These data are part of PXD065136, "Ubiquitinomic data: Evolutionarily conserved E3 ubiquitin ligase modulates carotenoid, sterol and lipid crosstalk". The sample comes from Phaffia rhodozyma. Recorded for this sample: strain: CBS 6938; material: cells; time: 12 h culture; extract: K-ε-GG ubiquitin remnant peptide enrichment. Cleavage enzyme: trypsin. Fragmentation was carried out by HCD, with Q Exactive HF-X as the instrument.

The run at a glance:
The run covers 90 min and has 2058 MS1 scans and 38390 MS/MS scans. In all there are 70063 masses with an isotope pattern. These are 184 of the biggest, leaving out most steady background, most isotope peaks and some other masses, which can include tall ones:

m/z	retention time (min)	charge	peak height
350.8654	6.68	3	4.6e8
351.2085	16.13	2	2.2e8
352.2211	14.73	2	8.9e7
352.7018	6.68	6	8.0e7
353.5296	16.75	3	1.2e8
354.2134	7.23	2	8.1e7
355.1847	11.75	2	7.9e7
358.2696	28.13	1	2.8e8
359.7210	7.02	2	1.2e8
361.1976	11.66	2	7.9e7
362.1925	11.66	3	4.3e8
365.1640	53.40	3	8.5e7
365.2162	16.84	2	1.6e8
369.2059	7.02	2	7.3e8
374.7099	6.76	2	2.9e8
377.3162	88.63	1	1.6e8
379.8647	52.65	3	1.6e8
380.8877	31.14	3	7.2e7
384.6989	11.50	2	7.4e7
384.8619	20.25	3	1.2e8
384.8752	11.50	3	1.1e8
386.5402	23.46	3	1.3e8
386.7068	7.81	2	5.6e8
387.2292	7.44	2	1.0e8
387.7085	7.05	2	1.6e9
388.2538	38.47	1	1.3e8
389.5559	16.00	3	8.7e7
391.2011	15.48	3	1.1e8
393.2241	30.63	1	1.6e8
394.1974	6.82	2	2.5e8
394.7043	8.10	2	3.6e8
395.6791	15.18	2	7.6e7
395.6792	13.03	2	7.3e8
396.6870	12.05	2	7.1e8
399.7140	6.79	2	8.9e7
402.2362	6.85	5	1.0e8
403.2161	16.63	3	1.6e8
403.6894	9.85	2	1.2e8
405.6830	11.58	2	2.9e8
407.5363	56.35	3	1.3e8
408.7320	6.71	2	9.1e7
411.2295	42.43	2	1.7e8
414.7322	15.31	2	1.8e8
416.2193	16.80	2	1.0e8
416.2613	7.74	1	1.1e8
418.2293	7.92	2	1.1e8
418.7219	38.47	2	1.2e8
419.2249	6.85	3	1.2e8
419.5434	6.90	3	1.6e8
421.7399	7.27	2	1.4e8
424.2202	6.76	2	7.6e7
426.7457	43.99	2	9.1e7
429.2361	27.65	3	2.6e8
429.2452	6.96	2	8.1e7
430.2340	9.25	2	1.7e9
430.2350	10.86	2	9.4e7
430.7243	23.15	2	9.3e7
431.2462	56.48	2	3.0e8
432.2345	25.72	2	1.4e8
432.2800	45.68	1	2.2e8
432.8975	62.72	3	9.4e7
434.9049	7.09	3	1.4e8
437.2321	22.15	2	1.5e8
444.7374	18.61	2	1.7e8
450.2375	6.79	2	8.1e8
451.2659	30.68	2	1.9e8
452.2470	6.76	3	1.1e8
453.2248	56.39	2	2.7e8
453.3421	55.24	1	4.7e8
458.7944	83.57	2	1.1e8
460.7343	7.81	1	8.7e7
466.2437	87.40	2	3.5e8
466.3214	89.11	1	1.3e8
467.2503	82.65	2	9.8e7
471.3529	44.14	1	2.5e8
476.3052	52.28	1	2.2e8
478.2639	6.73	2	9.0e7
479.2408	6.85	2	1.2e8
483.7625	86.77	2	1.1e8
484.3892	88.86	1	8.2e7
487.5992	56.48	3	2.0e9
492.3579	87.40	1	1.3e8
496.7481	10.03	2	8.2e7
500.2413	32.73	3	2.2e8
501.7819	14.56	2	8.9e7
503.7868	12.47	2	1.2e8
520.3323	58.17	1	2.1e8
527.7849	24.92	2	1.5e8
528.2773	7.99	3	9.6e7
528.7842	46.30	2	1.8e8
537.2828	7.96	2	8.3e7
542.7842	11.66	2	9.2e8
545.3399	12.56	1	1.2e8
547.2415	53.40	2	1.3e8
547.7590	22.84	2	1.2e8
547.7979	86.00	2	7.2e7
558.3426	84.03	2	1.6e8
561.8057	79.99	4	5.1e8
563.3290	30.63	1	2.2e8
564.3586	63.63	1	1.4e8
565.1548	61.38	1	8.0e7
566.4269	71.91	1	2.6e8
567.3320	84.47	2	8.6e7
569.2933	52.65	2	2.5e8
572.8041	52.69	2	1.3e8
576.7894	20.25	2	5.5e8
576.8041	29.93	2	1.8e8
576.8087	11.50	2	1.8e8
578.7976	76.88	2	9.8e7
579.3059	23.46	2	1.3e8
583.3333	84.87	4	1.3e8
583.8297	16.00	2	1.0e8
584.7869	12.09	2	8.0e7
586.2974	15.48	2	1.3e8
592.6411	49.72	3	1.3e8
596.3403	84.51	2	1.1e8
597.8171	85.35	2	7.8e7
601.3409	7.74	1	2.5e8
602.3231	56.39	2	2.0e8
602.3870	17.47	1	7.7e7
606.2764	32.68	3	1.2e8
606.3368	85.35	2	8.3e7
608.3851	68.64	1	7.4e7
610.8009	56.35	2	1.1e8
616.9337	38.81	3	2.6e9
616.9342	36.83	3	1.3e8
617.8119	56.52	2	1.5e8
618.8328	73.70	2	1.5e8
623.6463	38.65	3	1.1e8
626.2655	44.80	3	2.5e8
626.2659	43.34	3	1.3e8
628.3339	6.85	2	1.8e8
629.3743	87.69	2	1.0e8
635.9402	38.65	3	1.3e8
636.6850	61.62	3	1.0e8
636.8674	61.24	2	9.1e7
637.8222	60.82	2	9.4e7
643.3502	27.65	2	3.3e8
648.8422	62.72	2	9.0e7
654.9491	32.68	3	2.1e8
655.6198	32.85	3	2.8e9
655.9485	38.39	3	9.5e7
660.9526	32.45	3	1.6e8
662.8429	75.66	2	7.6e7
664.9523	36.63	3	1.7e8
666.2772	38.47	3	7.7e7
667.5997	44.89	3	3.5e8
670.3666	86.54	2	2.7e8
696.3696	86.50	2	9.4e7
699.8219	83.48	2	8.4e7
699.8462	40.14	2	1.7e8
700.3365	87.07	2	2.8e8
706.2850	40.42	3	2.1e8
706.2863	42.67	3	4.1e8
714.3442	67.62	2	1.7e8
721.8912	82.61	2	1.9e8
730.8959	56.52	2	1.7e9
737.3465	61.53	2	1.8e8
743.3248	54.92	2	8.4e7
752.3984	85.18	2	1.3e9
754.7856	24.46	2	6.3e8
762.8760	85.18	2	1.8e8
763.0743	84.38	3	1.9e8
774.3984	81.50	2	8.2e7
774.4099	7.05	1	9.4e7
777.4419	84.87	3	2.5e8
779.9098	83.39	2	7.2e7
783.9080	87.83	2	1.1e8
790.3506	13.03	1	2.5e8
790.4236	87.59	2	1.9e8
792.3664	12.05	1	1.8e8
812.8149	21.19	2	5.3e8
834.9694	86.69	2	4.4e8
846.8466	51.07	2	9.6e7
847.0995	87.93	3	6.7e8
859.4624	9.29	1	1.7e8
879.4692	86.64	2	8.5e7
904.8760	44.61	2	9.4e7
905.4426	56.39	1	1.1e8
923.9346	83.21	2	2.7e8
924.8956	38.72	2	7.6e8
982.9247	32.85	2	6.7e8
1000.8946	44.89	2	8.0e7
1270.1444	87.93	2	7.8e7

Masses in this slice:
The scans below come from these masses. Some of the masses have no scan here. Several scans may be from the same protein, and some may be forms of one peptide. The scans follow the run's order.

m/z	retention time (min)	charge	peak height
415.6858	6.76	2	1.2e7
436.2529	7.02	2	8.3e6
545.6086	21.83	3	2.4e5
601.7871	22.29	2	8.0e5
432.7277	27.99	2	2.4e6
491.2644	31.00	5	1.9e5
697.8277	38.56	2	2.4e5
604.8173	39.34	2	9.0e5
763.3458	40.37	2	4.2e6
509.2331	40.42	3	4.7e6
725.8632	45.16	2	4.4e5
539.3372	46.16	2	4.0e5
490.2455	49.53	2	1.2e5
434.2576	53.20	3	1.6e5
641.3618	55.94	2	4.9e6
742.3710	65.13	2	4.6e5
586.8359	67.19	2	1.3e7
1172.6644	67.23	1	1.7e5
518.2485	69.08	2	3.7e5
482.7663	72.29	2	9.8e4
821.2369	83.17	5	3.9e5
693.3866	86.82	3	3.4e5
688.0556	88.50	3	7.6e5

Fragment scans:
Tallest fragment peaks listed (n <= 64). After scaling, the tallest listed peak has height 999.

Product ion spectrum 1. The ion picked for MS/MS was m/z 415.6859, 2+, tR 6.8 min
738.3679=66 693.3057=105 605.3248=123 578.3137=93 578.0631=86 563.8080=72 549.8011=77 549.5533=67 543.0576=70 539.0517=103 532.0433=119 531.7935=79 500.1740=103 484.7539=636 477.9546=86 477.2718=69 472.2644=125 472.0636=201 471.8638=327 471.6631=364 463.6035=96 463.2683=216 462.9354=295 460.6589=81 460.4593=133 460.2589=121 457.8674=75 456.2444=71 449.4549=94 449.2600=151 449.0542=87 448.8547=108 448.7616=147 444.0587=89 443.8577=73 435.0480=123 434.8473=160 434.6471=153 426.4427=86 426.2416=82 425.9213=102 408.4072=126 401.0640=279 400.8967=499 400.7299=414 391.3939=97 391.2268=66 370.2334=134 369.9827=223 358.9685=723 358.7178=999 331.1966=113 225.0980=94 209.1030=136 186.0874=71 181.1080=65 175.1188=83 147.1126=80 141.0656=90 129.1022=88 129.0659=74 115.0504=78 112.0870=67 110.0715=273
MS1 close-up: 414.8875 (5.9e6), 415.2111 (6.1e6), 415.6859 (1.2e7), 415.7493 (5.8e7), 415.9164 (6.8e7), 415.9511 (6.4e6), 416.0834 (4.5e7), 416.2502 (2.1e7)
Matched peaks:
147.1126: y1+ +K
331.1966: y3+ +PS
693.3057: y6+ +AMC[Carbamidomethyl]
209.1030: b2+ +HA
500.1740: b4+ +MC[Carbamidomethyl]
129.1022: y1-H2O+
181.1080: a2+
110.0715: imm(H)
ID: HAMC[Carbamidomethyl]PSK
ID confidence: fairly high
From: Uncharacterized protein (A0A0F7SQ99, Phaffia rhodozyma)

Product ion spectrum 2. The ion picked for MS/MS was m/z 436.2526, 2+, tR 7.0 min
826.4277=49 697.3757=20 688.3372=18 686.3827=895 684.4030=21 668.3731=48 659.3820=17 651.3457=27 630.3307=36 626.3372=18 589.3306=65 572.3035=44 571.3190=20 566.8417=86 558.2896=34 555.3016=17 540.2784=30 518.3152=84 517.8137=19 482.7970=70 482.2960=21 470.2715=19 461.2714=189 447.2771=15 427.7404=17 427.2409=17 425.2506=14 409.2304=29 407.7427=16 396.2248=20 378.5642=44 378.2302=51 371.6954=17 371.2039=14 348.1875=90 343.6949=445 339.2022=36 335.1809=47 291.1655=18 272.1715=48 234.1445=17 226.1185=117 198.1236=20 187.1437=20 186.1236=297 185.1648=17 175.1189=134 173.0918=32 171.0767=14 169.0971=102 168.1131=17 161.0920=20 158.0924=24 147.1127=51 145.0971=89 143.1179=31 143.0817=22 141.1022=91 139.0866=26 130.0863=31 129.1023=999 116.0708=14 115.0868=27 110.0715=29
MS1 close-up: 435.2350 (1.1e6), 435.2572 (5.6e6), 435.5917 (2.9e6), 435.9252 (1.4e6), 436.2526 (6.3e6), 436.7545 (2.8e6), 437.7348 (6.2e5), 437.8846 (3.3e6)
Matched peaks:
147.1127: y1+ +K
234.1445: y2+ +S
291.1655: y3+ +G
348.1875: y4+ +G
461.2714: y5+ +L
589.3306: y6+ +Q
686.3827: y7+ +P
343.6949: y7++
407.7427: y8++ +K
186.1236: b2+ +GK
129.1023: y1-H2O+
130.0863: y1-NH3+
571.3190: y6-H2O+
572.3035: y6-NH3+
668.3731: y7-H2O+
335.1809: y7-NH3++
168.1131: b2-H2O+
169.0971: b2-NH3+
427.7404: prec-NH3++
198.1236: int(PQ-CO)
226.1185: int(PQ)
339.2022: int(PQL)
396.2248: int(PQLG)
540.2784: int(PQLGGS)
ID: GKPQLGGSK
ID confidence: high
From: Eukaryotic translation initiation factor 3 30 kDa subunit (A0A0F7SL80, Phaffia rhodozyma)

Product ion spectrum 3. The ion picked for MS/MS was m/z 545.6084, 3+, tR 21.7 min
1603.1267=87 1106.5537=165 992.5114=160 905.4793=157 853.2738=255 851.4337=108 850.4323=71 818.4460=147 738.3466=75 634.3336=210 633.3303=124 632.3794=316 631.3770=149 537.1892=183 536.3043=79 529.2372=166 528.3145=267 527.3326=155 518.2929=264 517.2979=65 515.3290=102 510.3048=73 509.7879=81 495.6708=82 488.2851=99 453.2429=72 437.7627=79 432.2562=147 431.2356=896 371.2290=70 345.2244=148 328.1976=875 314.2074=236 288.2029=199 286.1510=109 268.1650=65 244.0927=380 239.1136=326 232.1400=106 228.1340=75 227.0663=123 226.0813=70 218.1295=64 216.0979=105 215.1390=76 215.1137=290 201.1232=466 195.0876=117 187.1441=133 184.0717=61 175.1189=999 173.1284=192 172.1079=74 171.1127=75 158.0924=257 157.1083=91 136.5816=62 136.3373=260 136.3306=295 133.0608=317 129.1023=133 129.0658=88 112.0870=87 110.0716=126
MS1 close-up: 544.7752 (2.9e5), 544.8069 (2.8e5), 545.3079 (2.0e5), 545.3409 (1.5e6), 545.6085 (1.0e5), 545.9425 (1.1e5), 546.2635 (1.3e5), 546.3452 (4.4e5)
Matched peaks:
175.1189: y1+ +R
288.2029: y2+ +L
345.2244: y3+ +G
432.2562: y4+ +S
818.4460: y7+ +GSK[GG]
905.4793: y8+ +S
453.2429: y8++
992.5114: y9+ +S
1106.5537: y10+ +N
244.0927: b2+ +DQ
157.1083: y1-H2O+
158.0924: y1-NH3+
328.1976: y3-NH3+
226.0813: b2-H2O+
227.0663: b2-NH3+
216.0979: a2+
112.0870: imm(R-NH3)
ID: DQATINSSGSK[GG]SGLR
ID confidence: high
From: Uncharacterized protein (A0A0F7SEV5, Phaffia rhodozyma)

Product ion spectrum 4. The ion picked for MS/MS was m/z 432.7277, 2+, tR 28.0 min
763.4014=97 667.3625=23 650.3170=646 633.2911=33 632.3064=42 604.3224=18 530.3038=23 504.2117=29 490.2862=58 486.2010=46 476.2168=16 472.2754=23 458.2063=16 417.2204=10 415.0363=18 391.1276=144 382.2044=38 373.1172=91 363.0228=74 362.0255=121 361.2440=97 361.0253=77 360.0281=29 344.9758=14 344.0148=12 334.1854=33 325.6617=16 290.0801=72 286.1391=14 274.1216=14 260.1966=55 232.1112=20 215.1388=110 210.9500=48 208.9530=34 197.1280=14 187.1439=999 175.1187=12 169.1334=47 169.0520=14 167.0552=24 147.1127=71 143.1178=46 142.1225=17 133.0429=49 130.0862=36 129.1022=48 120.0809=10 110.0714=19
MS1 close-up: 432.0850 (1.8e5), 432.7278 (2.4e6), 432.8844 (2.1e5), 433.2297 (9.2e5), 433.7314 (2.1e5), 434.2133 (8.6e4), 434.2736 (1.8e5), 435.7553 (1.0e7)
Matched peaks:
147.1127: y1+ +K
260.1966: y2+ +L
361.2440: y3+ +T
490.2862: y4+ +E
650.3170: y5+ +C[Carbamidomethyl]
325.6617: y5++
763.4014: y6+ +L
382.2044: y6++
215.1388: b2+ +TL
504.2117: b4+ +C[Carbamidomethyl]E
129.1022: y1-H2O+
130.0862: y1-NH3+
472.2754: y4-H2O+
632.3064: y5-H2O+
633.2911: y5-NH3+
197.1280: b2-H2O+
486.2010: b4-H2O+
187.1439: a2+
476.2168: a4+
274.1216: int(LC[Carbamidomethyl])
290.0801: int(C[Carbamidomethyl]E)
373.1172: int(C[Carbamidomethyl]ET-H2O)
391.1276: int(C[Carbamidomethyl]ET)
133.0429: imm(C(cam))
ID: TLC[Carbamidomethyl]ETLK
ID confidence: high
From: Eukaryotic translation initiation factor 3 30 kDa subunit (A0A0F7SL80, Phaffia rhodozyma)

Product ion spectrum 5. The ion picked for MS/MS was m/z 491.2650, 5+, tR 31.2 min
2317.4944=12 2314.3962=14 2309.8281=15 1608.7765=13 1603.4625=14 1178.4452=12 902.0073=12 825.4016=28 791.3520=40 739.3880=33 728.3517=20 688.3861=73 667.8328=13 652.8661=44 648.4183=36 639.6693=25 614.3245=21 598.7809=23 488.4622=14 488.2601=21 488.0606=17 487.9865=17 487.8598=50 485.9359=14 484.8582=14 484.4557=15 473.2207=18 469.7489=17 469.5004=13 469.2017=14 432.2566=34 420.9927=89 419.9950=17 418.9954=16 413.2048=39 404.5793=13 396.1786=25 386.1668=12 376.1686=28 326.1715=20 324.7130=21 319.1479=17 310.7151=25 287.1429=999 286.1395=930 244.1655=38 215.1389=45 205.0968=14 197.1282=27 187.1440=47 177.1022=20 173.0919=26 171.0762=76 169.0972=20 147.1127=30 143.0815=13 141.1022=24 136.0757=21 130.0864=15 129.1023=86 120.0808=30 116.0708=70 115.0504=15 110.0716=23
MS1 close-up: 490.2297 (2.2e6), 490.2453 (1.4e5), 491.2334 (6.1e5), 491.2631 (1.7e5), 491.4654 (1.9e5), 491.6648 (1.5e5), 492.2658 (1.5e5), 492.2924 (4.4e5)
Matched peaks:
147.1127: y1+ +K
791.3520: y7+
396.1786: y7++
598.7809: y10++ +NYK
129.1023: b2++ +KK
130.0864: y1-NH3+
487.8598: prec-NH3^5
110.0716: imm(H)
136.0757: imm(Y)
488.0606: prec-NH3^5 iso1
488.2601: prec-NH3^5 iso2
488.4622: prec-NH3^5 iso3
ID: KKPHVQKPAELNYKPGC[Carbamidomethyl]IC[Carbamidomethyl]GK
ID confidence: fairly high
From: Zinc finger, RING/FYVE/PHD-type (A0A0F7SJT7, Phaffia rhodozyma)

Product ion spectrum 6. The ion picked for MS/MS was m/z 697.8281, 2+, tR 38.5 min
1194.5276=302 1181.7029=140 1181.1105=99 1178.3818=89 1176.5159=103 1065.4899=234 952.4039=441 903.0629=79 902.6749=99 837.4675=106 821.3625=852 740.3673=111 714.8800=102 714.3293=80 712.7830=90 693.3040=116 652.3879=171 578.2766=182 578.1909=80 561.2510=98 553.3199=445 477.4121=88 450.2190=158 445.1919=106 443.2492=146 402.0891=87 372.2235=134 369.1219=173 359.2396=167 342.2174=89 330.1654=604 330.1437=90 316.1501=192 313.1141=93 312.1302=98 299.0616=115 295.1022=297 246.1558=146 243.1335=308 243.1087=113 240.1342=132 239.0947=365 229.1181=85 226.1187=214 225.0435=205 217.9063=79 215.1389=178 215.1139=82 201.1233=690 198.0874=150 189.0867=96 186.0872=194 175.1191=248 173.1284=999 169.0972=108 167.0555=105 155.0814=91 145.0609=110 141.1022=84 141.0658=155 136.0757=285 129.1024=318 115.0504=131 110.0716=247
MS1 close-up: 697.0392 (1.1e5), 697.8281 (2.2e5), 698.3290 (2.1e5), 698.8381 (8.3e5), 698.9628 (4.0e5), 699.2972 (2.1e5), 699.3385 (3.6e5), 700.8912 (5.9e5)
Matched peaks:
450.2190: y4+
578.2766: y5+ +Q
693.3040: y6+ +D
821.3625: y8+ +GA
952.4039: y9+ +M
1065.4899: y10+ +L
1194.5276: y11+ +E
201.1233: b2+ +TV
330.1654: b3+ +E
443.2492: b4+ +L
129.1024: y1-H2O+
561.2510: y5-NH3+
1176.5159: y11-H2O+
173.1284: a2+
ID: TVELMGADQSSEK
ID confidence: high
From: Zinc finger, RING/FYVE/PHD-type (A0A0F7SJT7, Phaffia rhodozyma)

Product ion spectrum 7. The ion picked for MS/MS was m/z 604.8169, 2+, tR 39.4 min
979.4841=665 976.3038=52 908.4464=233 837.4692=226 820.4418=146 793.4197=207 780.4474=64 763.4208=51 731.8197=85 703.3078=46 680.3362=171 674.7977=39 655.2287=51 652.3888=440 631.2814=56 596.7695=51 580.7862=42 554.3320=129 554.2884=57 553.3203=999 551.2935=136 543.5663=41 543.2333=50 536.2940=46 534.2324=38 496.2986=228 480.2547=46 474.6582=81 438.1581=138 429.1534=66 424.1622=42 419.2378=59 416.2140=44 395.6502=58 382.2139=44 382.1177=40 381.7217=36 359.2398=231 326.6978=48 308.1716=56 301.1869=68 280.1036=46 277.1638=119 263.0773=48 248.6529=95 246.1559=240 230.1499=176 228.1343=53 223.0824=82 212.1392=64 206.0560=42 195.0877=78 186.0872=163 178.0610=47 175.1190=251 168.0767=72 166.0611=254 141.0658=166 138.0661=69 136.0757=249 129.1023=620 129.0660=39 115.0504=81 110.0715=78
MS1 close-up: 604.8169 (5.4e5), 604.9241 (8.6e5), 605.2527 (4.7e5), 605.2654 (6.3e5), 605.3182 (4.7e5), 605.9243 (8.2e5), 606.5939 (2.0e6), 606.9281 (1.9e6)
Matched peaks:
175.1190: y1+ +R
246.1559: y2+ +A
480.2547: y4+ +FS
551.2935: y5+ +A
680.3362: y6+ +E
793.4197: y7+ +L
908.4464: y8+ +D
979.4841: y9+ +A
554.2884: y10++ +K
230.1499: b2+ +TK
301.1869: b3+ +A
416.2140: b4+ +D
212.1392: b2-H2O+
ID: TKADLEAFSAR
ID confidence: high
From: Eukaryotic translation initiation factor 3 30 kDa subunit (A0A0F7SL80, Phaffia rhodozyma)

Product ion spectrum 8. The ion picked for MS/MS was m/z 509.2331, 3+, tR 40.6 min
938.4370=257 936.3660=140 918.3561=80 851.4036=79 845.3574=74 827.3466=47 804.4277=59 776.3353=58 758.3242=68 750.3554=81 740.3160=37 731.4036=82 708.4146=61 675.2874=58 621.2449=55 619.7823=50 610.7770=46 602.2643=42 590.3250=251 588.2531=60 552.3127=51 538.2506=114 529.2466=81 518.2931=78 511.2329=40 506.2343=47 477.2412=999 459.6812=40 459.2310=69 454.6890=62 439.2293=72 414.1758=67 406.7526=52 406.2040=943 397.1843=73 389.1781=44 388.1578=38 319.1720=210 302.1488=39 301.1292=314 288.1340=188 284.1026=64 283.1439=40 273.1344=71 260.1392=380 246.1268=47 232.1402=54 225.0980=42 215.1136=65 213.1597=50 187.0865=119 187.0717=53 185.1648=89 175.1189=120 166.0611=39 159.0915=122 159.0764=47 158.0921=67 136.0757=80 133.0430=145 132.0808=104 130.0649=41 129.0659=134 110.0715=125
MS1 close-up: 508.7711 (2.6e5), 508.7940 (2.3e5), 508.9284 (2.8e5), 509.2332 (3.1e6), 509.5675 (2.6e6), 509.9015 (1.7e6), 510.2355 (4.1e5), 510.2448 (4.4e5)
Matched peaks:
175.1189: y1+ +R
232.1402: y2+ +G
319.1720: y3+ +S
406.2040: y4+ +S
477.2412: y5+ +A
590.3250: y6+ +L
750.3554: y7+ +C[Carbamidomethyl]
851.4036: y8+ +T
938.4370: y9+ +S
538.2506: y10++ +H
619.7823: y11++ +Y
288.1340: b2+ +TW
588.2531: b4+ +YH
675.2874: b5+ +S
776.3353: b6+ +T
936.3660: b7+ +C[Carbamidomethyl]
158.0921: y1-NH3+
215.1136: y2-NH3+
302.1488: y3-NH3+
389.1781: y4-NH3+
459.2310: y5-H2O+
529.2466: y10-H2O++
610.7770: y11-H2O++
758.3242: b6-H2O+
918.3561: b7-H2O+
459.6812: b7-H2O++
260.1392: a2+
159.0764: int(AS)
225.0980: int(HS)
273.1344: int(YH-CO)
301.1292: int(YH)
110.0715: imm(H)
133.0430: imm(C(cam))
136.0757: imm(Y)
159.0915: imm(W)
ID: TWYHSTC[Carbamidomethyl]LASSGR
ID confidence: high
From: Zinc finger, RING/FYVE/PHD-type (A0A0F7SJT7, Phaffia rhodozyma)

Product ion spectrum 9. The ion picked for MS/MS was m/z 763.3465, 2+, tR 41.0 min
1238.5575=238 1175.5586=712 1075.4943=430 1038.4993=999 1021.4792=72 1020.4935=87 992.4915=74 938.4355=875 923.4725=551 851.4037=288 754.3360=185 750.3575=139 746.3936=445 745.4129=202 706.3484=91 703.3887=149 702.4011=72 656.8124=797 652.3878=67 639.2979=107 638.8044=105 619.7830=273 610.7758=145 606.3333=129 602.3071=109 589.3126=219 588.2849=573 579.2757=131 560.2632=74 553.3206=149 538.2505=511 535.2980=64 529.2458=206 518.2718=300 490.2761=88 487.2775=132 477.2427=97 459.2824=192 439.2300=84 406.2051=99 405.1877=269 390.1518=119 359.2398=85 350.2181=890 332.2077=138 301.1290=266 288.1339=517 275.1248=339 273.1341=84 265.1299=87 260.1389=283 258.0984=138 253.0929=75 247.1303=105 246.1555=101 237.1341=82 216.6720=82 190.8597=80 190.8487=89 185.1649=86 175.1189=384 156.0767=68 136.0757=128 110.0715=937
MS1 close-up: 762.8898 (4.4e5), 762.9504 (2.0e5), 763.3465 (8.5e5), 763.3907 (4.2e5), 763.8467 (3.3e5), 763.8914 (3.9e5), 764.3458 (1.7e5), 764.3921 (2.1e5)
The same neutral mass as scan 8, in a different charge state and at about the same time. Shared peaks include scan 8's y1+, y4+, y5+, y7+, y8+, y9+, y10++ and y11++.
Matched peaks:
175.1189: y1+ +R
406.2051: y4+ +SSG
477.2427: y5+ +A
750.3575: y7+ +C[Carbamidomethyl]L
851.4037: y8+ +T
938.4355: y9+ +S
1075.4943: y10+ +H
538.2505: y10++
1238.5575: y11+ +Y
619.7830: y11++
288.1339: b2+ +TW
529.2458: y10-H2O++
610.7758: y11-H2O++
260.1389: a2+
754.3360: prec-H2O++
110.0715: imm(H)
136.0757: imm(Y)
ID: TWYHSTC[Carbamidomethyl]LASSGR
ID confidence: high
From: Zinc finger, RING/FYVE/PHD-type (A0A0F7SJT7, Phaffia rhodozyma)

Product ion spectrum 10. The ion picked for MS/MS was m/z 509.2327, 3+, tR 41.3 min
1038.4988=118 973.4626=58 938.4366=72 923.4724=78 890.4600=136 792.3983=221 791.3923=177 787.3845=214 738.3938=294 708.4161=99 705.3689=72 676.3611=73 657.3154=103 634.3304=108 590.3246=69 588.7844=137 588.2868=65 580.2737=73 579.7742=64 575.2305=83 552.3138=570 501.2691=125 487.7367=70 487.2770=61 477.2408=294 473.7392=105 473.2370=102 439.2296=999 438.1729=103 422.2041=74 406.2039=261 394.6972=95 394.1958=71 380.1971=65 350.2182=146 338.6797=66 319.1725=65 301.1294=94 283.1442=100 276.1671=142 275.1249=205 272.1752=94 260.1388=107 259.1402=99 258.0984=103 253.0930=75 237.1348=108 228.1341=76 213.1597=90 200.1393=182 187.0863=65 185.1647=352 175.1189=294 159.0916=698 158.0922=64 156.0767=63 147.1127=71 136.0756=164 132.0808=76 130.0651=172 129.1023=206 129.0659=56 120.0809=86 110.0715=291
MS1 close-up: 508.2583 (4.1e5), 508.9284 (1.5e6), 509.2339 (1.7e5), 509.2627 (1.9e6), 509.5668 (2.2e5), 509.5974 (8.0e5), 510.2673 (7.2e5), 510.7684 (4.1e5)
The same precursor as scan 8. Recurring here: that scan's y1+, y3+, y4+, y5+, y6+ and y9+.
Matched peaks:
175.1189: y1+ +R
319.1725: y3+ +SG
406.2039: y4+ +S
477.2408: y5+ +A
590.3246: y6+ +L
938.4366: y9+ +STC[Carbamidomethyl]
158.0922: y1-NH3+
260.1388: a2+
110.0715: imm(H)
136.0756: imm(Y)
159.0916: imm(W)
ID: TWYHSTC[Carbamidomethyl]LASSGR
ID confidence: high
From: Zinc finger, RING/FYVE/PHD-type (A0A0F7SJT7, Phaffia rhodozyma)

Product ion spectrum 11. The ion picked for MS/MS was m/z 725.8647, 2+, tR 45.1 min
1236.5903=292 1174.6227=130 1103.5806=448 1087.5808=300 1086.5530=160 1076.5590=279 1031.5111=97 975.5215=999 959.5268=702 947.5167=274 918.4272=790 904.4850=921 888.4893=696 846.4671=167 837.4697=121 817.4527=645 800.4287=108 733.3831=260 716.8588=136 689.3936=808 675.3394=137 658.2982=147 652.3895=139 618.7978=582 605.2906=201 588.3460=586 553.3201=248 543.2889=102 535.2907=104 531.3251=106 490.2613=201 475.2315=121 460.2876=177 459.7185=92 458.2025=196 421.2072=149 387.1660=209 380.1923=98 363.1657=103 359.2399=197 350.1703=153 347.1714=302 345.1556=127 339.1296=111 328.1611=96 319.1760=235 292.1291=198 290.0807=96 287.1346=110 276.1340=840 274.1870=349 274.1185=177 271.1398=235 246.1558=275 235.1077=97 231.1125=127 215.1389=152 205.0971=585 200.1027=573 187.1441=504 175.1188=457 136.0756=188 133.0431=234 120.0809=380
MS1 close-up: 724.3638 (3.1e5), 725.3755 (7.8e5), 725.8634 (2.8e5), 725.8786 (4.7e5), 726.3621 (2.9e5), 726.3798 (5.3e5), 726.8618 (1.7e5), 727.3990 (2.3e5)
Compared with scan 4, this peptide measures about 586.27 Da heavier. The peaks in common include scan 4's b2+. Moved by the same mass: scan 4's y1+ to 733.3831 (y6+ here), y2+ to 846.4671 (y7+ here), y3+ to 947.5167 (y8+ here), y4+ to 1076.5590 (y9+ here), y5+ to 1236.5903 (y10+ here).
Matched peaks:
175.1188: y1+ +R
274.1870: y2+ +V
490.2613: y4+ +SE
605.2906: y5+ +D
733.3831: y6+ +K
846.4671: y7+ +L
947.5167: y8+ +T
1076.5590: y9+ +E
1236.5903: y10+ +C[Carbamidomethyl]
618.7978: y10++
675.3394: y11++ +L
215.1389: b2+ +TL
187.1441: a2+
347.1714: a3+
716.8588: prec-H2O++
133.0431: imm(C(cam))
ID: TLC[Carbamidomethyl]ETLKDSEVR
ID confidence: high
From: Eukaryotic translation initiation factor 3 30 kDa subunit (A0A0F7SL80, Phaffia rhodozyma)

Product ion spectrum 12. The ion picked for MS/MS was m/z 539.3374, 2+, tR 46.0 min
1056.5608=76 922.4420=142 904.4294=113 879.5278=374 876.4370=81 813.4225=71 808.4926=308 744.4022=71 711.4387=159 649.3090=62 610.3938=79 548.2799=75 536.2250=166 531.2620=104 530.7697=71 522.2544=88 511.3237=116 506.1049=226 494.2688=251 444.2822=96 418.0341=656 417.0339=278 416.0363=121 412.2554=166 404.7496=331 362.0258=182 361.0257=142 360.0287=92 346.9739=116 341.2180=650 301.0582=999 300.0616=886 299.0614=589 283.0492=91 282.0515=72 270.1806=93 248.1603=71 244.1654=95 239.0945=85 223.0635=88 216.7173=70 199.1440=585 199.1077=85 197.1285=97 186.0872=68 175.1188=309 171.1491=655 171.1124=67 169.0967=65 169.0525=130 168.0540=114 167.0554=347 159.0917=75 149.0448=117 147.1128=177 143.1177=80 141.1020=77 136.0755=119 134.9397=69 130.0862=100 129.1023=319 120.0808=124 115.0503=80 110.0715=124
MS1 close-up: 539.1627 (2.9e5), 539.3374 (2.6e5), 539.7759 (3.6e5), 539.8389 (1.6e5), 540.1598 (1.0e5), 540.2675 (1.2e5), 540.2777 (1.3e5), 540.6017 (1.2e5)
Matched peaks:
147.1128: y1+ +K
244.1654: y2+ +P
341.2180: y3+ +P
412.2554: y4+ +A
511.3237: y5+ +V
610.3938: y6+ +V
711.4387: y7+ +T
808.4926: y8+ +P
404.7496: y8++
879.5278: y9+ +A
199.1440: b2+ +VV
270.1806: b3+ +A
129.1023: y1-H2O+
130.0862: y1-NH3+
171.1491: a2+
ID: VVAPTVVAPPK
ID confidence: high
From: Eukaryotic translation initiation factor 3 30 kDa subunit (A0A0F7SL80, Phaffia rhodozyma)

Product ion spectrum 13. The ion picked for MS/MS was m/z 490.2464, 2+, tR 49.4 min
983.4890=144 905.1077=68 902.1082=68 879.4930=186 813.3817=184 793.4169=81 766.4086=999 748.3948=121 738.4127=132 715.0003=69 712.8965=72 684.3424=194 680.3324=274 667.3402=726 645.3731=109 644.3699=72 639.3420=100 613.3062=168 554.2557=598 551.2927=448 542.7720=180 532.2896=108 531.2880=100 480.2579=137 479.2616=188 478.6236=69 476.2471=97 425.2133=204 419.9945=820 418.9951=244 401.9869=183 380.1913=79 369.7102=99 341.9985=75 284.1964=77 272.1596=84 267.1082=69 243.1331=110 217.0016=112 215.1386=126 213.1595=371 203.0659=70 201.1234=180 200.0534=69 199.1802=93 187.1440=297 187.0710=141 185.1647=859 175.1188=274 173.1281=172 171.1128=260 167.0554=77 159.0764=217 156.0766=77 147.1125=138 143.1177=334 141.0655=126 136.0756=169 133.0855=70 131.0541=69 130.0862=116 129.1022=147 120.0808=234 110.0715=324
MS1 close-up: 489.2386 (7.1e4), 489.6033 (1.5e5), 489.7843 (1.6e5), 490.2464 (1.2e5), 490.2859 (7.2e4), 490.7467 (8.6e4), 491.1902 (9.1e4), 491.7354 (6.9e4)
Against scan 7, the neutral mass is about 229.14 Da lighter. Shared peaks include scan 7's y1+, y4+, y5+, y6+ and y7+. Moved by the same mass: that scan's b4+ to 187.0710 (b2+ here).
Matched peaks:
175.1188: y1+ +R
480.2579: y4+ +FSA
551.2927: y5+ +A
680.3324: y6+ +E
793.4169: y7+ +L
187.0710: b2+ +AD
159.0764: a2+
272.1596: a3+
120.0808: imm(F)
ID: ADLEAFSAR
ID confidence: fairly high
From: Eukaryotic translation initiation factor 3 30 kDa subunit (A0A0F7SL80, Phaffia rhodozyma)
Likely also present: LVAVTGLEAHETAR/3 at m/z 489.60, with b2+ 213.1595, b3+ 284.1964, y4+ 476.2471, y5+ 613.3062, y6+ 684.3424, y7+ 813.3817, y9+ 983.4890

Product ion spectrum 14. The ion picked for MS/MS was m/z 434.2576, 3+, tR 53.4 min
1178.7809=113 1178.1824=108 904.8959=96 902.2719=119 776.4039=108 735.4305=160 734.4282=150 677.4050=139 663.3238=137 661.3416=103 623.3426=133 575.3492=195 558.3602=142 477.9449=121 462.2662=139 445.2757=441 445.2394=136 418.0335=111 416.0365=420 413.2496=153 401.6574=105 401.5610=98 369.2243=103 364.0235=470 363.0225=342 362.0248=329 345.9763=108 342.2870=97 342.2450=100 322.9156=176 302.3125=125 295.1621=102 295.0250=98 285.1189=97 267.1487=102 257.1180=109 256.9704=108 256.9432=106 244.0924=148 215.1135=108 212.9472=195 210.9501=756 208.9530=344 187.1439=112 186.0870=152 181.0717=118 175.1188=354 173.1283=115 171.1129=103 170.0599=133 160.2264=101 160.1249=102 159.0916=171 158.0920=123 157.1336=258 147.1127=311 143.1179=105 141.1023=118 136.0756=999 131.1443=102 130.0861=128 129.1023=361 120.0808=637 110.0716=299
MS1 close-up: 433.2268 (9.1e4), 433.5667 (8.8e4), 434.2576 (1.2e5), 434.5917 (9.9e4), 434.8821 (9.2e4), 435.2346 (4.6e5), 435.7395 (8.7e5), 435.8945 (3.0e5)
Matched peaks:
147.1127: y1+ +K
445.2757: y4+ +ANI
558.3602: y5+ +L
445.2394: b5+
129.1023: y1-H2O+
130.0861: y1-NH3+
ID: KTASGLNALANIK
ID confidence: fairly high
From: Eukaryotic translation initiation factor 3 30 kDa subunit (A0A0F7SL80, Phaffia rhodozyma)

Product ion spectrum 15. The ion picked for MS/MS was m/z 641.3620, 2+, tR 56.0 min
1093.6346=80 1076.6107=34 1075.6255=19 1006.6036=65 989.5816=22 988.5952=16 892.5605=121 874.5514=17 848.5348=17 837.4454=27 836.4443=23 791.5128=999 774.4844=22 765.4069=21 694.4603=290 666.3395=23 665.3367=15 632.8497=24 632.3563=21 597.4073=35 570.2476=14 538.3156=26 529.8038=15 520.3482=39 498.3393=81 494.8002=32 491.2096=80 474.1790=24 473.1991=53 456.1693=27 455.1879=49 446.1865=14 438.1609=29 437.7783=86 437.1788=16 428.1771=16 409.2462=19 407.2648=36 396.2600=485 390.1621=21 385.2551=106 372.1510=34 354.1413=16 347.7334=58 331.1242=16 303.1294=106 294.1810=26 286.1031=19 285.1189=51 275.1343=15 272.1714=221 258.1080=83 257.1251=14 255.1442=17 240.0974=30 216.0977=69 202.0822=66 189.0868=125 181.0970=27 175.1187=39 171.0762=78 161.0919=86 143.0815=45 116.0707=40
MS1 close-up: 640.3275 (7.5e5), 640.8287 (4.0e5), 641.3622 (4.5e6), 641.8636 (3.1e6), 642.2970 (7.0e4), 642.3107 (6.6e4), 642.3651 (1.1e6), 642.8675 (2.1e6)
Matched peaks:
175.1187: y1+ +R
272.1714: y2+ +P
385.2551: y3+ +I
498.3393: y4+ +I
597.4073: y5+ +V
694.4603: y6+ +P
347.7334: y6++
791.5128: y7+ +P
396.2600: y7++
892.5605: y8+ +T
1006.6036: y9+ +N
1093.6346: y10+ +S
189.0868: b2+ +ST
390.1621: b4+ +SN
491.2096: b5+ +T
255.1442: y2-NH3+
774.4844: y7-NH3+
874.5514: y8-H2O+
437.7783: y8-H2O++
988.5952: y9-H2O+
989.5816: y9-NH3+
494.8002: y9-H2O++
1075.6255: y10-H2O+
1076.6107: y10-NH3+
538.3156: y10-H2O++
171.0762: b2-H2O+
258.1080: b3-H2O+
372.1510: b4-H2O+
473.1991: b5-H2O+
474.1790: b5-NH3+
570.2476: b6-H2O+
161.0919: a2+
632.3563: prec-H2O++
632.8497: prec-NH3++
202.0822: int(SN)
216.0977: int(NT)
285.1189: int(TSN-H2O)
294.1810: int(PPV)
303.1294: int(TSN)
407.2648: int(PPVI)
520.3482: int(PPVII)
ID: STSNTPPVIIPR
ID confidence: high
From: Eukaryotic translation initiation factor 3 30 kDa subunit (A0A0F7SL80, Phaffia rhodozyma)

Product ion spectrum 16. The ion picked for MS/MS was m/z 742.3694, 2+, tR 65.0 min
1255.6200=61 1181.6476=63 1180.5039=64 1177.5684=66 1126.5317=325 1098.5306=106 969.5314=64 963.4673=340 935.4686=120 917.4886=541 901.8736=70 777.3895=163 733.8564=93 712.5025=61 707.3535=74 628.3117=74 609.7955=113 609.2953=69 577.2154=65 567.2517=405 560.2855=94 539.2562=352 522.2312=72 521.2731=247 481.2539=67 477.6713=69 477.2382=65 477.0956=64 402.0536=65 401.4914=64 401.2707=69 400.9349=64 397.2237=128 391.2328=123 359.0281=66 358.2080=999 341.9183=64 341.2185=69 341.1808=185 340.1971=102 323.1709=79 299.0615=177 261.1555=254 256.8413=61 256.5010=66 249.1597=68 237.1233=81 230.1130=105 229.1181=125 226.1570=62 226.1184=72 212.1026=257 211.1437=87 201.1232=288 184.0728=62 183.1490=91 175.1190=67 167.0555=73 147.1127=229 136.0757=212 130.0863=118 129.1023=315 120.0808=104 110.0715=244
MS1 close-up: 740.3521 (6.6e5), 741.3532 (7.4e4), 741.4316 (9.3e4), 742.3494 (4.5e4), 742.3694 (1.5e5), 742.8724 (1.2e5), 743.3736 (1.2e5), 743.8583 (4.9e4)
Matched peaks:
147.1127: y1+ +K
261.1555: y2+ +N
358.2080: y3+ +P
521.2731: y4+ +Y
707.3535: y5+ +W
917.4886: y7+ +PL
1255.6200: y10+ +SNH
628.3117: y10++
229.1181: b2+ +DL
567.2517: b5+ +SNH
777.3895: b7+ +PL
963.4673: b8+ +W
1126.5317: b9+ +Y
129.1023: y1-H2O+
130.0863: y1-NH3+
340.1971: y3-H2O+
341.1808: y3-NH3+
201.1232: a2+
539.2562: a5+
935.4686: a8+
1098.5306: a9+
733.8564: prec-NH3++
183.1490: int(PL-CO)
211.1437: int(PL)
212.1026: int(PN)
397.2237: int(PLW)
560.2855: int(PLWY)
110.0715: imm(H)
136.0757: imm(Y)
ID: DLSNHPLWYPNK
ID confidence: high
From: Uncharacterized protein (A0A0F7SQ99, Phaffia rhodozyma)

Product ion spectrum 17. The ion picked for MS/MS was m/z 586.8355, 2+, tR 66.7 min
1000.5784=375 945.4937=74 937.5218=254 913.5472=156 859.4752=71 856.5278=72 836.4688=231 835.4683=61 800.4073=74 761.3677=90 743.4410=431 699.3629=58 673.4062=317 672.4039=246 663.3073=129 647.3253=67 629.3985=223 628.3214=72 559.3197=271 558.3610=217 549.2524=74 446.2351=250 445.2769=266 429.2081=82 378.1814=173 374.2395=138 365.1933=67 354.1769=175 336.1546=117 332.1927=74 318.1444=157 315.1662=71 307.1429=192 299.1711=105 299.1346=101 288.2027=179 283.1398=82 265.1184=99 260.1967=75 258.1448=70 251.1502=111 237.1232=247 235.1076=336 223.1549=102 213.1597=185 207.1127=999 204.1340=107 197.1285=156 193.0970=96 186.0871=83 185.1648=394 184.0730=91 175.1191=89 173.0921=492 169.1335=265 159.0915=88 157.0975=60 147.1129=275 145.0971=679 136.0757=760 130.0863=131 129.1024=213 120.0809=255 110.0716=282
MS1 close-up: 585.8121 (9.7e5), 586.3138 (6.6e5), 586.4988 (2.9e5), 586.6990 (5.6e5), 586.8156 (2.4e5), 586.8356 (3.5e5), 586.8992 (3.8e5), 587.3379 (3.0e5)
Against scan 14, the neutral mass is about 128.09 Da lighter. The peaks in common include scan 14's y1+, y4+ and y5+.
Matched peaks:
147.1129: y1+ +K
260.1967: y2+ +I
374.2395: y3+ +N
445.2769: y4+ +A
558.3610: y5+ +L
629.3985: y6+ +A
743.4410: y7+ +N
856.5278: y8+ +L
913.5472: y9+ +G
1000.5784: y10+ +S
173.0921: b2+ +TA
129.1024: y1-H2O+
130.0863: y1-NH3+
299.1346: b4-H2O+
145.0971: a2+
258.1448: int(SGL)
299.1711: int(LNA)
ID: TASGLNALANIK
ID confidence: high
From: Eukaryotic translation initiation factor 3 30 kDa subunit (A0A0F7SL80, Phaffia rhodozyma)
Likely also present: SFTYLINQGK/2 at m/z 585.81, with y2+ 204.1340, b2+ 235.1076, y3+ 332.1927, b3+ 336.1546, y4+ 446.2351, y5+ 559.3197, y6+ 672.4039, y7+ 835.4683

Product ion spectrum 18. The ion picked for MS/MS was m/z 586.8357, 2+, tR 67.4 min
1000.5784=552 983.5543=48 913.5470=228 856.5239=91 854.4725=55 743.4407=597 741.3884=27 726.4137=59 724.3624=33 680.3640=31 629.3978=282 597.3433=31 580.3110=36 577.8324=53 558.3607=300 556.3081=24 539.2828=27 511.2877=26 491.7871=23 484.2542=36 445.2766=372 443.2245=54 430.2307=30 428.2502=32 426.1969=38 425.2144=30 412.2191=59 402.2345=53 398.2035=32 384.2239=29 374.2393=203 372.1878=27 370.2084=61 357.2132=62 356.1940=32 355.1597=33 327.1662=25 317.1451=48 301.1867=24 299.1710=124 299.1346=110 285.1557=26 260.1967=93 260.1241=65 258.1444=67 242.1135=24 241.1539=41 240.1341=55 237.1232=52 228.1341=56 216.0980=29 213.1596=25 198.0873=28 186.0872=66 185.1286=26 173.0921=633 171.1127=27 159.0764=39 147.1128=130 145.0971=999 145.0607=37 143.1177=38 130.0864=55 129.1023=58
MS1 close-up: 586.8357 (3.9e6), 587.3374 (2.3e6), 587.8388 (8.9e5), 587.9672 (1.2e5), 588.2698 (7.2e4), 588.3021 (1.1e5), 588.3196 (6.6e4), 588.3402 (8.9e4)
Same precursor as scan 17. The peaks in common include scan 17's y3+, y4+, y5+, y6+, y7+, y8+, y9+ and y10+.
Matched peaks:
147.1128: y1+ +K
260.1967: y2+ +I
374.2393: y3+ +N
445.2766: y4+ +A
558.3607: y5+ +L
629.3978: y6+ +A
743.4407: y7+ +N
856.5239: y8+ +L
913.5470: y9+ +G
1000.5784: y10+ +S
173.0921: b2+ +TA
260.1241: b3+ +S
317.1451: b4+ +G
430.2307: b5+ +L
129.1023: y1-H2O+
130.0864: y1-NH3+
357.2132: y3-NH3+
428.2502: y4-NH3+
726.4137: y7-NH3+
983.5543: y10-NH3+
491.7871: y10-H2O++
242.1135: b3-H2O+
299.1346: b4-H2O+
412.2191: b5-H2O+
145.0971: a2+
402.2345: a5+
577.8324: prec-H2O++
143.1177: int(GL-CO)
145.0607: int(SG)
159.0764: int(AS)
171.1127: int(GL)
185.1286: int(AL)
186.0872: int(NA)
198.0873: int(ASG-H2O)
216.0980: int(ASG)
228.1341: int(LN)
240.1341: int(SGL-H2O)
258.1444: int(SGL)
285.1557: int(GLN)
299.1710: int(LNA)
356.1940: int(GLNA)
370.2084: int(NALA)
372.1878: int(SGLN)
ID: TASGLNALANIK
ID confidence: high
From: Eukaryotic translation initiation factor 3 30 kDa subunit (A0A0F7SL80, Phaffia rhodozyma)

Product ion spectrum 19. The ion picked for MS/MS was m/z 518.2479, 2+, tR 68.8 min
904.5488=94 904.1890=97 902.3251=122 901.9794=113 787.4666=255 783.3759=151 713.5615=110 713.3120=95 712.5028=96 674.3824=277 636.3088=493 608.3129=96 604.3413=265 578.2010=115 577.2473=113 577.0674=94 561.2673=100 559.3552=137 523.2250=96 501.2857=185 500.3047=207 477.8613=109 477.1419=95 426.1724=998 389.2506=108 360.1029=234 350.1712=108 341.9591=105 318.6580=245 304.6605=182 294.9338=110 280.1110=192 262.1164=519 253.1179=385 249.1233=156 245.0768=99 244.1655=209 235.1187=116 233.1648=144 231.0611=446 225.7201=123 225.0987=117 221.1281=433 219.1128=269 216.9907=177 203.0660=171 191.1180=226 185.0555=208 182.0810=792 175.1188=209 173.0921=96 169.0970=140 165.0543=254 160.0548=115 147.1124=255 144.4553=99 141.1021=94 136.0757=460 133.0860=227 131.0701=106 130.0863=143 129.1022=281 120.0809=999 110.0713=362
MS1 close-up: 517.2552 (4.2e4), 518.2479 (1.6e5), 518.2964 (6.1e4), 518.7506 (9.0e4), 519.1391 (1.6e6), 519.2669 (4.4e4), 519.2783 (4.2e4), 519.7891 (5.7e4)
Matched peaks:
182.0810: y1+ +Y
253.1179: y2+ +A
225.0987: b2+ +HS
426.1724: b4+ +SN
523.2250: b5+ +P
262.1164: b5++
636.3088: b6+ +L
318.6580: b6++
783.3759: b7+ +F
608.3129: a6+
110.0713: imm(H)
120.0809: imm(F)
136.0757: imm(Y)
ID: HSSNPLFAY
ID confidence: high
From: Eukaryotic translation initiation factor 3 30 kDa subunit (A0A0F7SL80, Phaffia rhodozyma)

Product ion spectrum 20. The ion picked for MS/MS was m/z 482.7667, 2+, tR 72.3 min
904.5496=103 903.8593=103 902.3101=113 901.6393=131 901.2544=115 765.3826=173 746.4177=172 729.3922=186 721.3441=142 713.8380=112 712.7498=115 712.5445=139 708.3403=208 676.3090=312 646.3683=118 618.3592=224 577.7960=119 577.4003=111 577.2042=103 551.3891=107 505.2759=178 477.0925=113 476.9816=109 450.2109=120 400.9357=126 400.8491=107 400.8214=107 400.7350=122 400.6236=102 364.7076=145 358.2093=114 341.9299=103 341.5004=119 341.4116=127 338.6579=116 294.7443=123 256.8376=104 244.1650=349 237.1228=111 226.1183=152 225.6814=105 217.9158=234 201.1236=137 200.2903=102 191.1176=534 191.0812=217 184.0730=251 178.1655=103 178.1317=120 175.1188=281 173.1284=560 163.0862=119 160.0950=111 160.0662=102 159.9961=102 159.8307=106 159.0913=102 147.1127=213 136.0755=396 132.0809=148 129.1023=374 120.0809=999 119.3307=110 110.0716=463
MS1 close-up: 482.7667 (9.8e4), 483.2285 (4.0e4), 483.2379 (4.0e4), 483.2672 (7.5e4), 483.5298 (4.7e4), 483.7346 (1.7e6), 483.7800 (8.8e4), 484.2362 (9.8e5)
Matched peaks:
147.1127: y1+ +K
244.1650: y2+ +P
358.2093: y3+ +N
505.2759: y4+ +F
618.3592: y5+ +L
746.4177: y6+ +Q
129.1023: y1-H2O+
729.3922: y6-NH3+
191.1176: a2+
120.0809: imm(F)
ID: AFQLFNPK
ID confidence: high
From: NADH dehydrogenase [ubiquinone] 1 alpha subcomplex subunit 12 (A0A0F7SF39, Phaffia rhodozyma)

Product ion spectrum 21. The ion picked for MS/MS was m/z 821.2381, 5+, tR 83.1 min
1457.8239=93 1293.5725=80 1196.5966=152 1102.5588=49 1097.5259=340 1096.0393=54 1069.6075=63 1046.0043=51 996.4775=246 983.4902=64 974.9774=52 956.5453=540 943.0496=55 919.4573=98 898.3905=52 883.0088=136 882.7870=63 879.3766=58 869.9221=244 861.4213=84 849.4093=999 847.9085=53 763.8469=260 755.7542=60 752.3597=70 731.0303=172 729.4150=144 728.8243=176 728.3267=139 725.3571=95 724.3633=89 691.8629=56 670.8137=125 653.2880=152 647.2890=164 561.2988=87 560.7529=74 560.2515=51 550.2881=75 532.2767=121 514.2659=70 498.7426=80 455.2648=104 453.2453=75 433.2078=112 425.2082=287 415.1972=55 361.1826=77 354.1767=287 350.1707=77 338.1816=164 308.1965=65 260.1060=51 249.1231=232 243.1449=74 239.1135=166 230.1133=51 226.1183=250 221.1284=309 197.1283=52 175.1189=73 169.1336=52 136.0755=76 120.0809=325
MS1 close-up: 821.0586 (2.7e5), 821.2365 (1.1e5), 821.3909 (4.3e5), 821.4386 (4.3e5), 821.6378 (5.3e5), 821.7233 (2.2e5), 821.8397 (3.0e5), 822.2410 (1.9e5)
Matched peaks:
175.1189: y1+ +R
561.2988: y5+
724.3633: y6+ +Y
861.4213: y7+ +H
670.8137: y12++
728.3267: y13++ +D
763.8469: y14++ +A
869.9221: y16++ +VL
919.4573: y17++ +V
983.4902: y18++ +Q
1096.0393: y20++ +PQ
731.0303: y20+++
239.1135: b2+ +TH
338.1816: b3+ +V
1457.8239: b13+
729.4150: b13++
883.0088: b16++ +PPL
956.5453: b17++ +F
755.7542: b20+++ +PQQ
974.9774: y18-NH3++
308.1965: int(PLP)
354.1767: int(PQQ)
453.2453: int(PQQV)
455.2648: int(PPLF)
120.0809: imm(F)
136.0755: imm(Y)
728.8243: y13++ iso1
ID: THVYKPKPLPPAQPPLFPQQVVLADGSSFTHYTTSPR
ID confidence: fairly high
From: Uncharacterized protein (A0A0F7SQ99, Phaffia rhodozyma)
Likely also present: TFTTVEDNQTQVTFPVYEGER/3 at m/z 821.06, with b2+ 249.1231, b3+ 350.1707, y3+ 361.1826, b5+ 550.2881, y5+ 653.2880, y6+ 752.3597, y7+ 849.4093, y8+ 996.4775, y9+ 1097.5259, y10+ 1196.5966

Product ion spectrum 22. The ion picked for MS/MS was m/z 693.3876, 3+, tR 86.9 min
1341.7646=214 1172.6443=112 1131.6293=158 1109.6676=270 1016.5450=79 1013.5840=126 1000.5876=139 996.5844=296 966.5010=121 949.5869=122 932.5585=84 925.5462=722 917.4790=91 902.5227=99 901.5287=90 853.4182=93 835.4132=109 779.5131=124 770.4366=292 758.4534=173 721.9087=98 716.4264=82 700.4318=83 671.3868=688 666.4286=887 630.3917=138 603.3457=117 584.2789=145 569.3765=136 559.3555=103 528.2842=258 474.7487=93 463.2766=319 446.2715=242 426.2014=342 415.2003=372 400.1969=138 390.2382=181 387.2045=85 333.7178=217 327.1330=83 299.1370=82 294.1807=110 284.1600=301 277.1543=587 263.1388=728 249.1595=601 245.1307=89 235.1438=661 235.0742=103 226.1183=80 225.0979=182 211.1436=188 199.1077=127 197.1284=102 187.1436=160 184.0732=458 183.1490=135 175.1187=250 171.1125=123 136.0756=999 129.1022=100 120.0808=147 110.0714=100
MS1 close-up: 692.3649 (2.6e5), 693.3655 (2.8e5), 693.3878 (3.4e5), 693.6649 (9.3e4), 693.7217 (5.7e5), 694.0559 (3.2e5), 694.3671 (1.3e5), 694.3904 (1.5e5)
Matched peaks:
175.1187: y1+ +R
569.3765: y5+
666.4286: y6+ +P
333.7178: y6++
779.5131: y7+ +L
1013.5840: y9+ +SM[Oxidation]
225.0979: b2+ +SH
584.2789: b5+ +PVY
853.4182: b8+ +PAT
966.5010: b9+ +L
949.5869: y9-CH4SO+
835.4132: b8-H2O+
474.7487: b9-H2O++
528.2842: int(PVYPA)
110.0714: imm(H)
136.0756: imm(Y)
ID: SHPVYPATLVSM[Oxidation]LPPALLR
ID confidence: high
From: Zinc finger, RING/FYVE/PHD-type (A0A0F7SJT7, Phaffia rhodozyma)

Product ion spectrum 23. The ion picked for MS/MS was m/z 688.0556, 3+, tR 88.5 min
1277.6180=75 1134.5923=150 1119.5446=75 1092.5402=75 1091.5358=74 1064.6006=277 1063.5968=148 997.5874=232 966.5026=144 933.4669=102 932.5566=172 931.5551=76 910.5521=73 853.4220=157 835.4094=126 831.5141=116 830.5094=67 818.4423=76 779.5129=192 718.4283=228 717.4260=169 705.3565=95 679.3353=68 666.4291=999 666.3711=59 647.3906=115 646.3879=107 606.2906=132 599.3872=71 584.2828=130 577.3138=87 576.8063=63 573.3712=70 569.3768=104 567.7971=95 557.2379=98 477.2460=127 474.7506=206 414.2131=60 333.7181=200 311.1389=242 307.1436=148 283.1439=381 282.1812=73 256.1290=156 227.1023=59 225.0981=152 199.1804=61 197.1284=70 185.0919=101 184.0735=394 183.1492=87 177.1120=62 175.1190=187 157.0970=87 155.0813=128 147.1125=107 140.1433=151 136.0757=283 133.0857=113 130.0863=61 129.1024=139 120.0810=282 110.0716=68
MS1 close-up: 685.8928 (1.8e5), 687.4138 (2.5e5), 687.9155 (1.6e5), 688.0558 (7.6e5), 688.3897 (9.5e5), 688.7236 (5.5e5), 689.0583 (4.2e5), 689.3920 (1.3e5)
Relative to scan 22, this peptide measures about 16.00 Da lighter. Recurring here: that scan's b5+, b8+, b9+, y1+, y5+, y6+, y6++ and y7+. Shifted by that mass: that scan's y9+ to 997.5874.
Matched peaks:
175.1190: y1+ +R
569.3768: y5+
666.4291: y6+ +P
333.7181: y6++
779.5129: y7+ +L
910.5521: y8+ +M
997.5874: y9+ +S
225.0981: b2+ +SH
584.2828: b5+ +PVY
853.4220: b8+ +PAT
966.5026: b9+ +L
576.8063: b11++ +VS
835.4094: b8-H2O+
474.7506: b9-H2O++
1134.5923: b11-H2O+
567.7971: b11-H2O++
282.1812: int(PAL)
110.0716: imm(H)
136.0757: imm(Y)
ID: SHPVYPATLVSMLPPALLR
ID confidence: high
From: Zinc finger, RING/FYVE/PHD-type (A0A0F7SJT7, Phaffia rhodozyma)

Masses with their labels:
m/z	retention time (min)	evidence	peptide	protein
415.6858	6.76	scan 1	HAMC[Carbamidomethyl]PSK	Uncharacterized protein (A0A0F7SQ99)
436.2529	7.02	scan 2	GKPQLGGSK	Eukaryotic translation initiation factor 3 30 kDa subunit (A0A0F7SL80)
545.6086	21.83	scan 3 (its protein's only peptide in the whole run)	DQATINSSGSK[GG]SGLR	Uncharacterized protein (A0A0F7SEV5) (rests on one peptide)
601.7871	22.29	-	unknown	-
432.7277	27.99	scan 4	TLC[Carbamidomethyl]ETLK	Eukaryotic translation initiation factor 3 30 kDa subunit (A0A0F7SL80)
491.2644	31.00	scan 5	KKPHVQKPAELNYKPGC[Carbamidomethyl]IC[Carbamidomethyl]GK	Zinc finger, RING/FYVE/PHD-type (A0A0F7SJT7)
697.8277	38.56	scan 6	TVELMGADQSSEK	Zinc finger, RING/FYVE/PHD-type (A0A0F7SJT7)
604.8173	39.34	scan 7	TKADLEAFSAR	Eukaryotic translation initiation factor 3 30 kDa subunit (A0A0F7SL80)
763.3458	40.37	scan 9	TWYHSTC[Carbamidomethyl]LASSGR	Zinc finger, RING/FYVE/PHD-type (A0A0F7SJT7)
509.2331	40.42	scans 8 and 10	TWYHSTC[Carbamidomethyl]LASSGR	Zinc finger, RING/FYVE/PHD-type (A0A0F7SJT7)
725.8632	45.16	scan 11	TLC[Carbamidomethyl]ETLKDSEVR	Eukaryotic translation initiation factor 3 30 kDa subunit (A0A0F7SL80)
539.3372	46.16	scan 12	VVAPTVVAPPK	Eukaryotic translation initiation factor 3 30 kDa subunit (A0A0F7SL80)
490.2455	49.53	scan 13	ADLEAFSAR	Eukaryotic translation initiation factor 3 30 kDa subunit (A0A0F7SL80)
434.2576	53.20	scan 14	KTASGLNALANIK	Eukaryotic translation initiation factor 3 30 kDa subunit (A0A0F7SL80)
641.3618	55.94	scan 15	STSNTPPVIIPR	Eukaryotic translation initiation factor 3 30 kDa subunit (A0A0F7SL80)
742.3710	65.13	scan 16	DLSNHPLWYPNK	Uncharacterized protein (A0A0F7SQ99)
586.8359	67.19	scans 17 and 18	TASGLNALANIK	Eukaryotic translation initiation factor 3 30 kDa subunit (A0A0F7SL80)
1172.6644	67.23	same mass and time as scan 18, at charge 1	TASGLNALANIK	Eukaryotic translation initiation factor 3 30 kDa subunit (A0A0F7SL80)
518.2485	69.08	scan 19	HSSNPLFAY	Eukaryotic translation initiation factor 3 30 kDa subunit (A0A0F7SL80)
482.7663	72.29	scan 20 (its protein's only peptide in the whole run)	AFQLFNPK	NADH dehydrogenase [ubiquinone] 1 alpha subcomplex subunit 12 (A0A0F7SF39) (rests on one peptide)
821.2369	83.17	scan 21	THVYKPKPLPPAQPPLFPQQVVLADGSSFTHYTTSPR	Uncharacterized protein (A0A0F7SQ99)
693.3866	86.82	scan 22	SHPVYPATLVSM[Oxidation]LPPALLR	Zinc finger, RING/FYVE/PHD-type (A0A0F7SJT7)
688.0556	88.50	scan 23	SHPVYPATLVSMLPPALLR	Zinc finger, RING/FYVE/PHD-type (A0A0F7SJT7)

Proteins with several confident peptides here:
- Scans 1, 16 and 21: 3 peptides of Uncharacterized protein (A0A0F7SQ99, Phaffia rhodozyma). These scans cover residues 25-31, 35-71 and 79-90 of its 158 residues.
- Scans 2, 4, 7, 11, 12, 13, 14, 15, 17, 18 and 19: 10 peptides of Eukaryotic translation initiation factor 3 30 kDa subunit (A0A0F7SL80, Phaffia rhodozyma). These scans cover residues 22-33, 60-70, 149-159, 168-176, 184-208 and 226-234 of its 257 residues.
- Scans 5, 6, 8, 9, 10, 22 and 23: 4 peptides of Zinc finger, RING/FYVE/PHD-type (A0A0F7SJT7, Phaffia rhodozyma). These scans cover residues 188-200, 208-228, 251-263 and 332-350 of its 480 residues.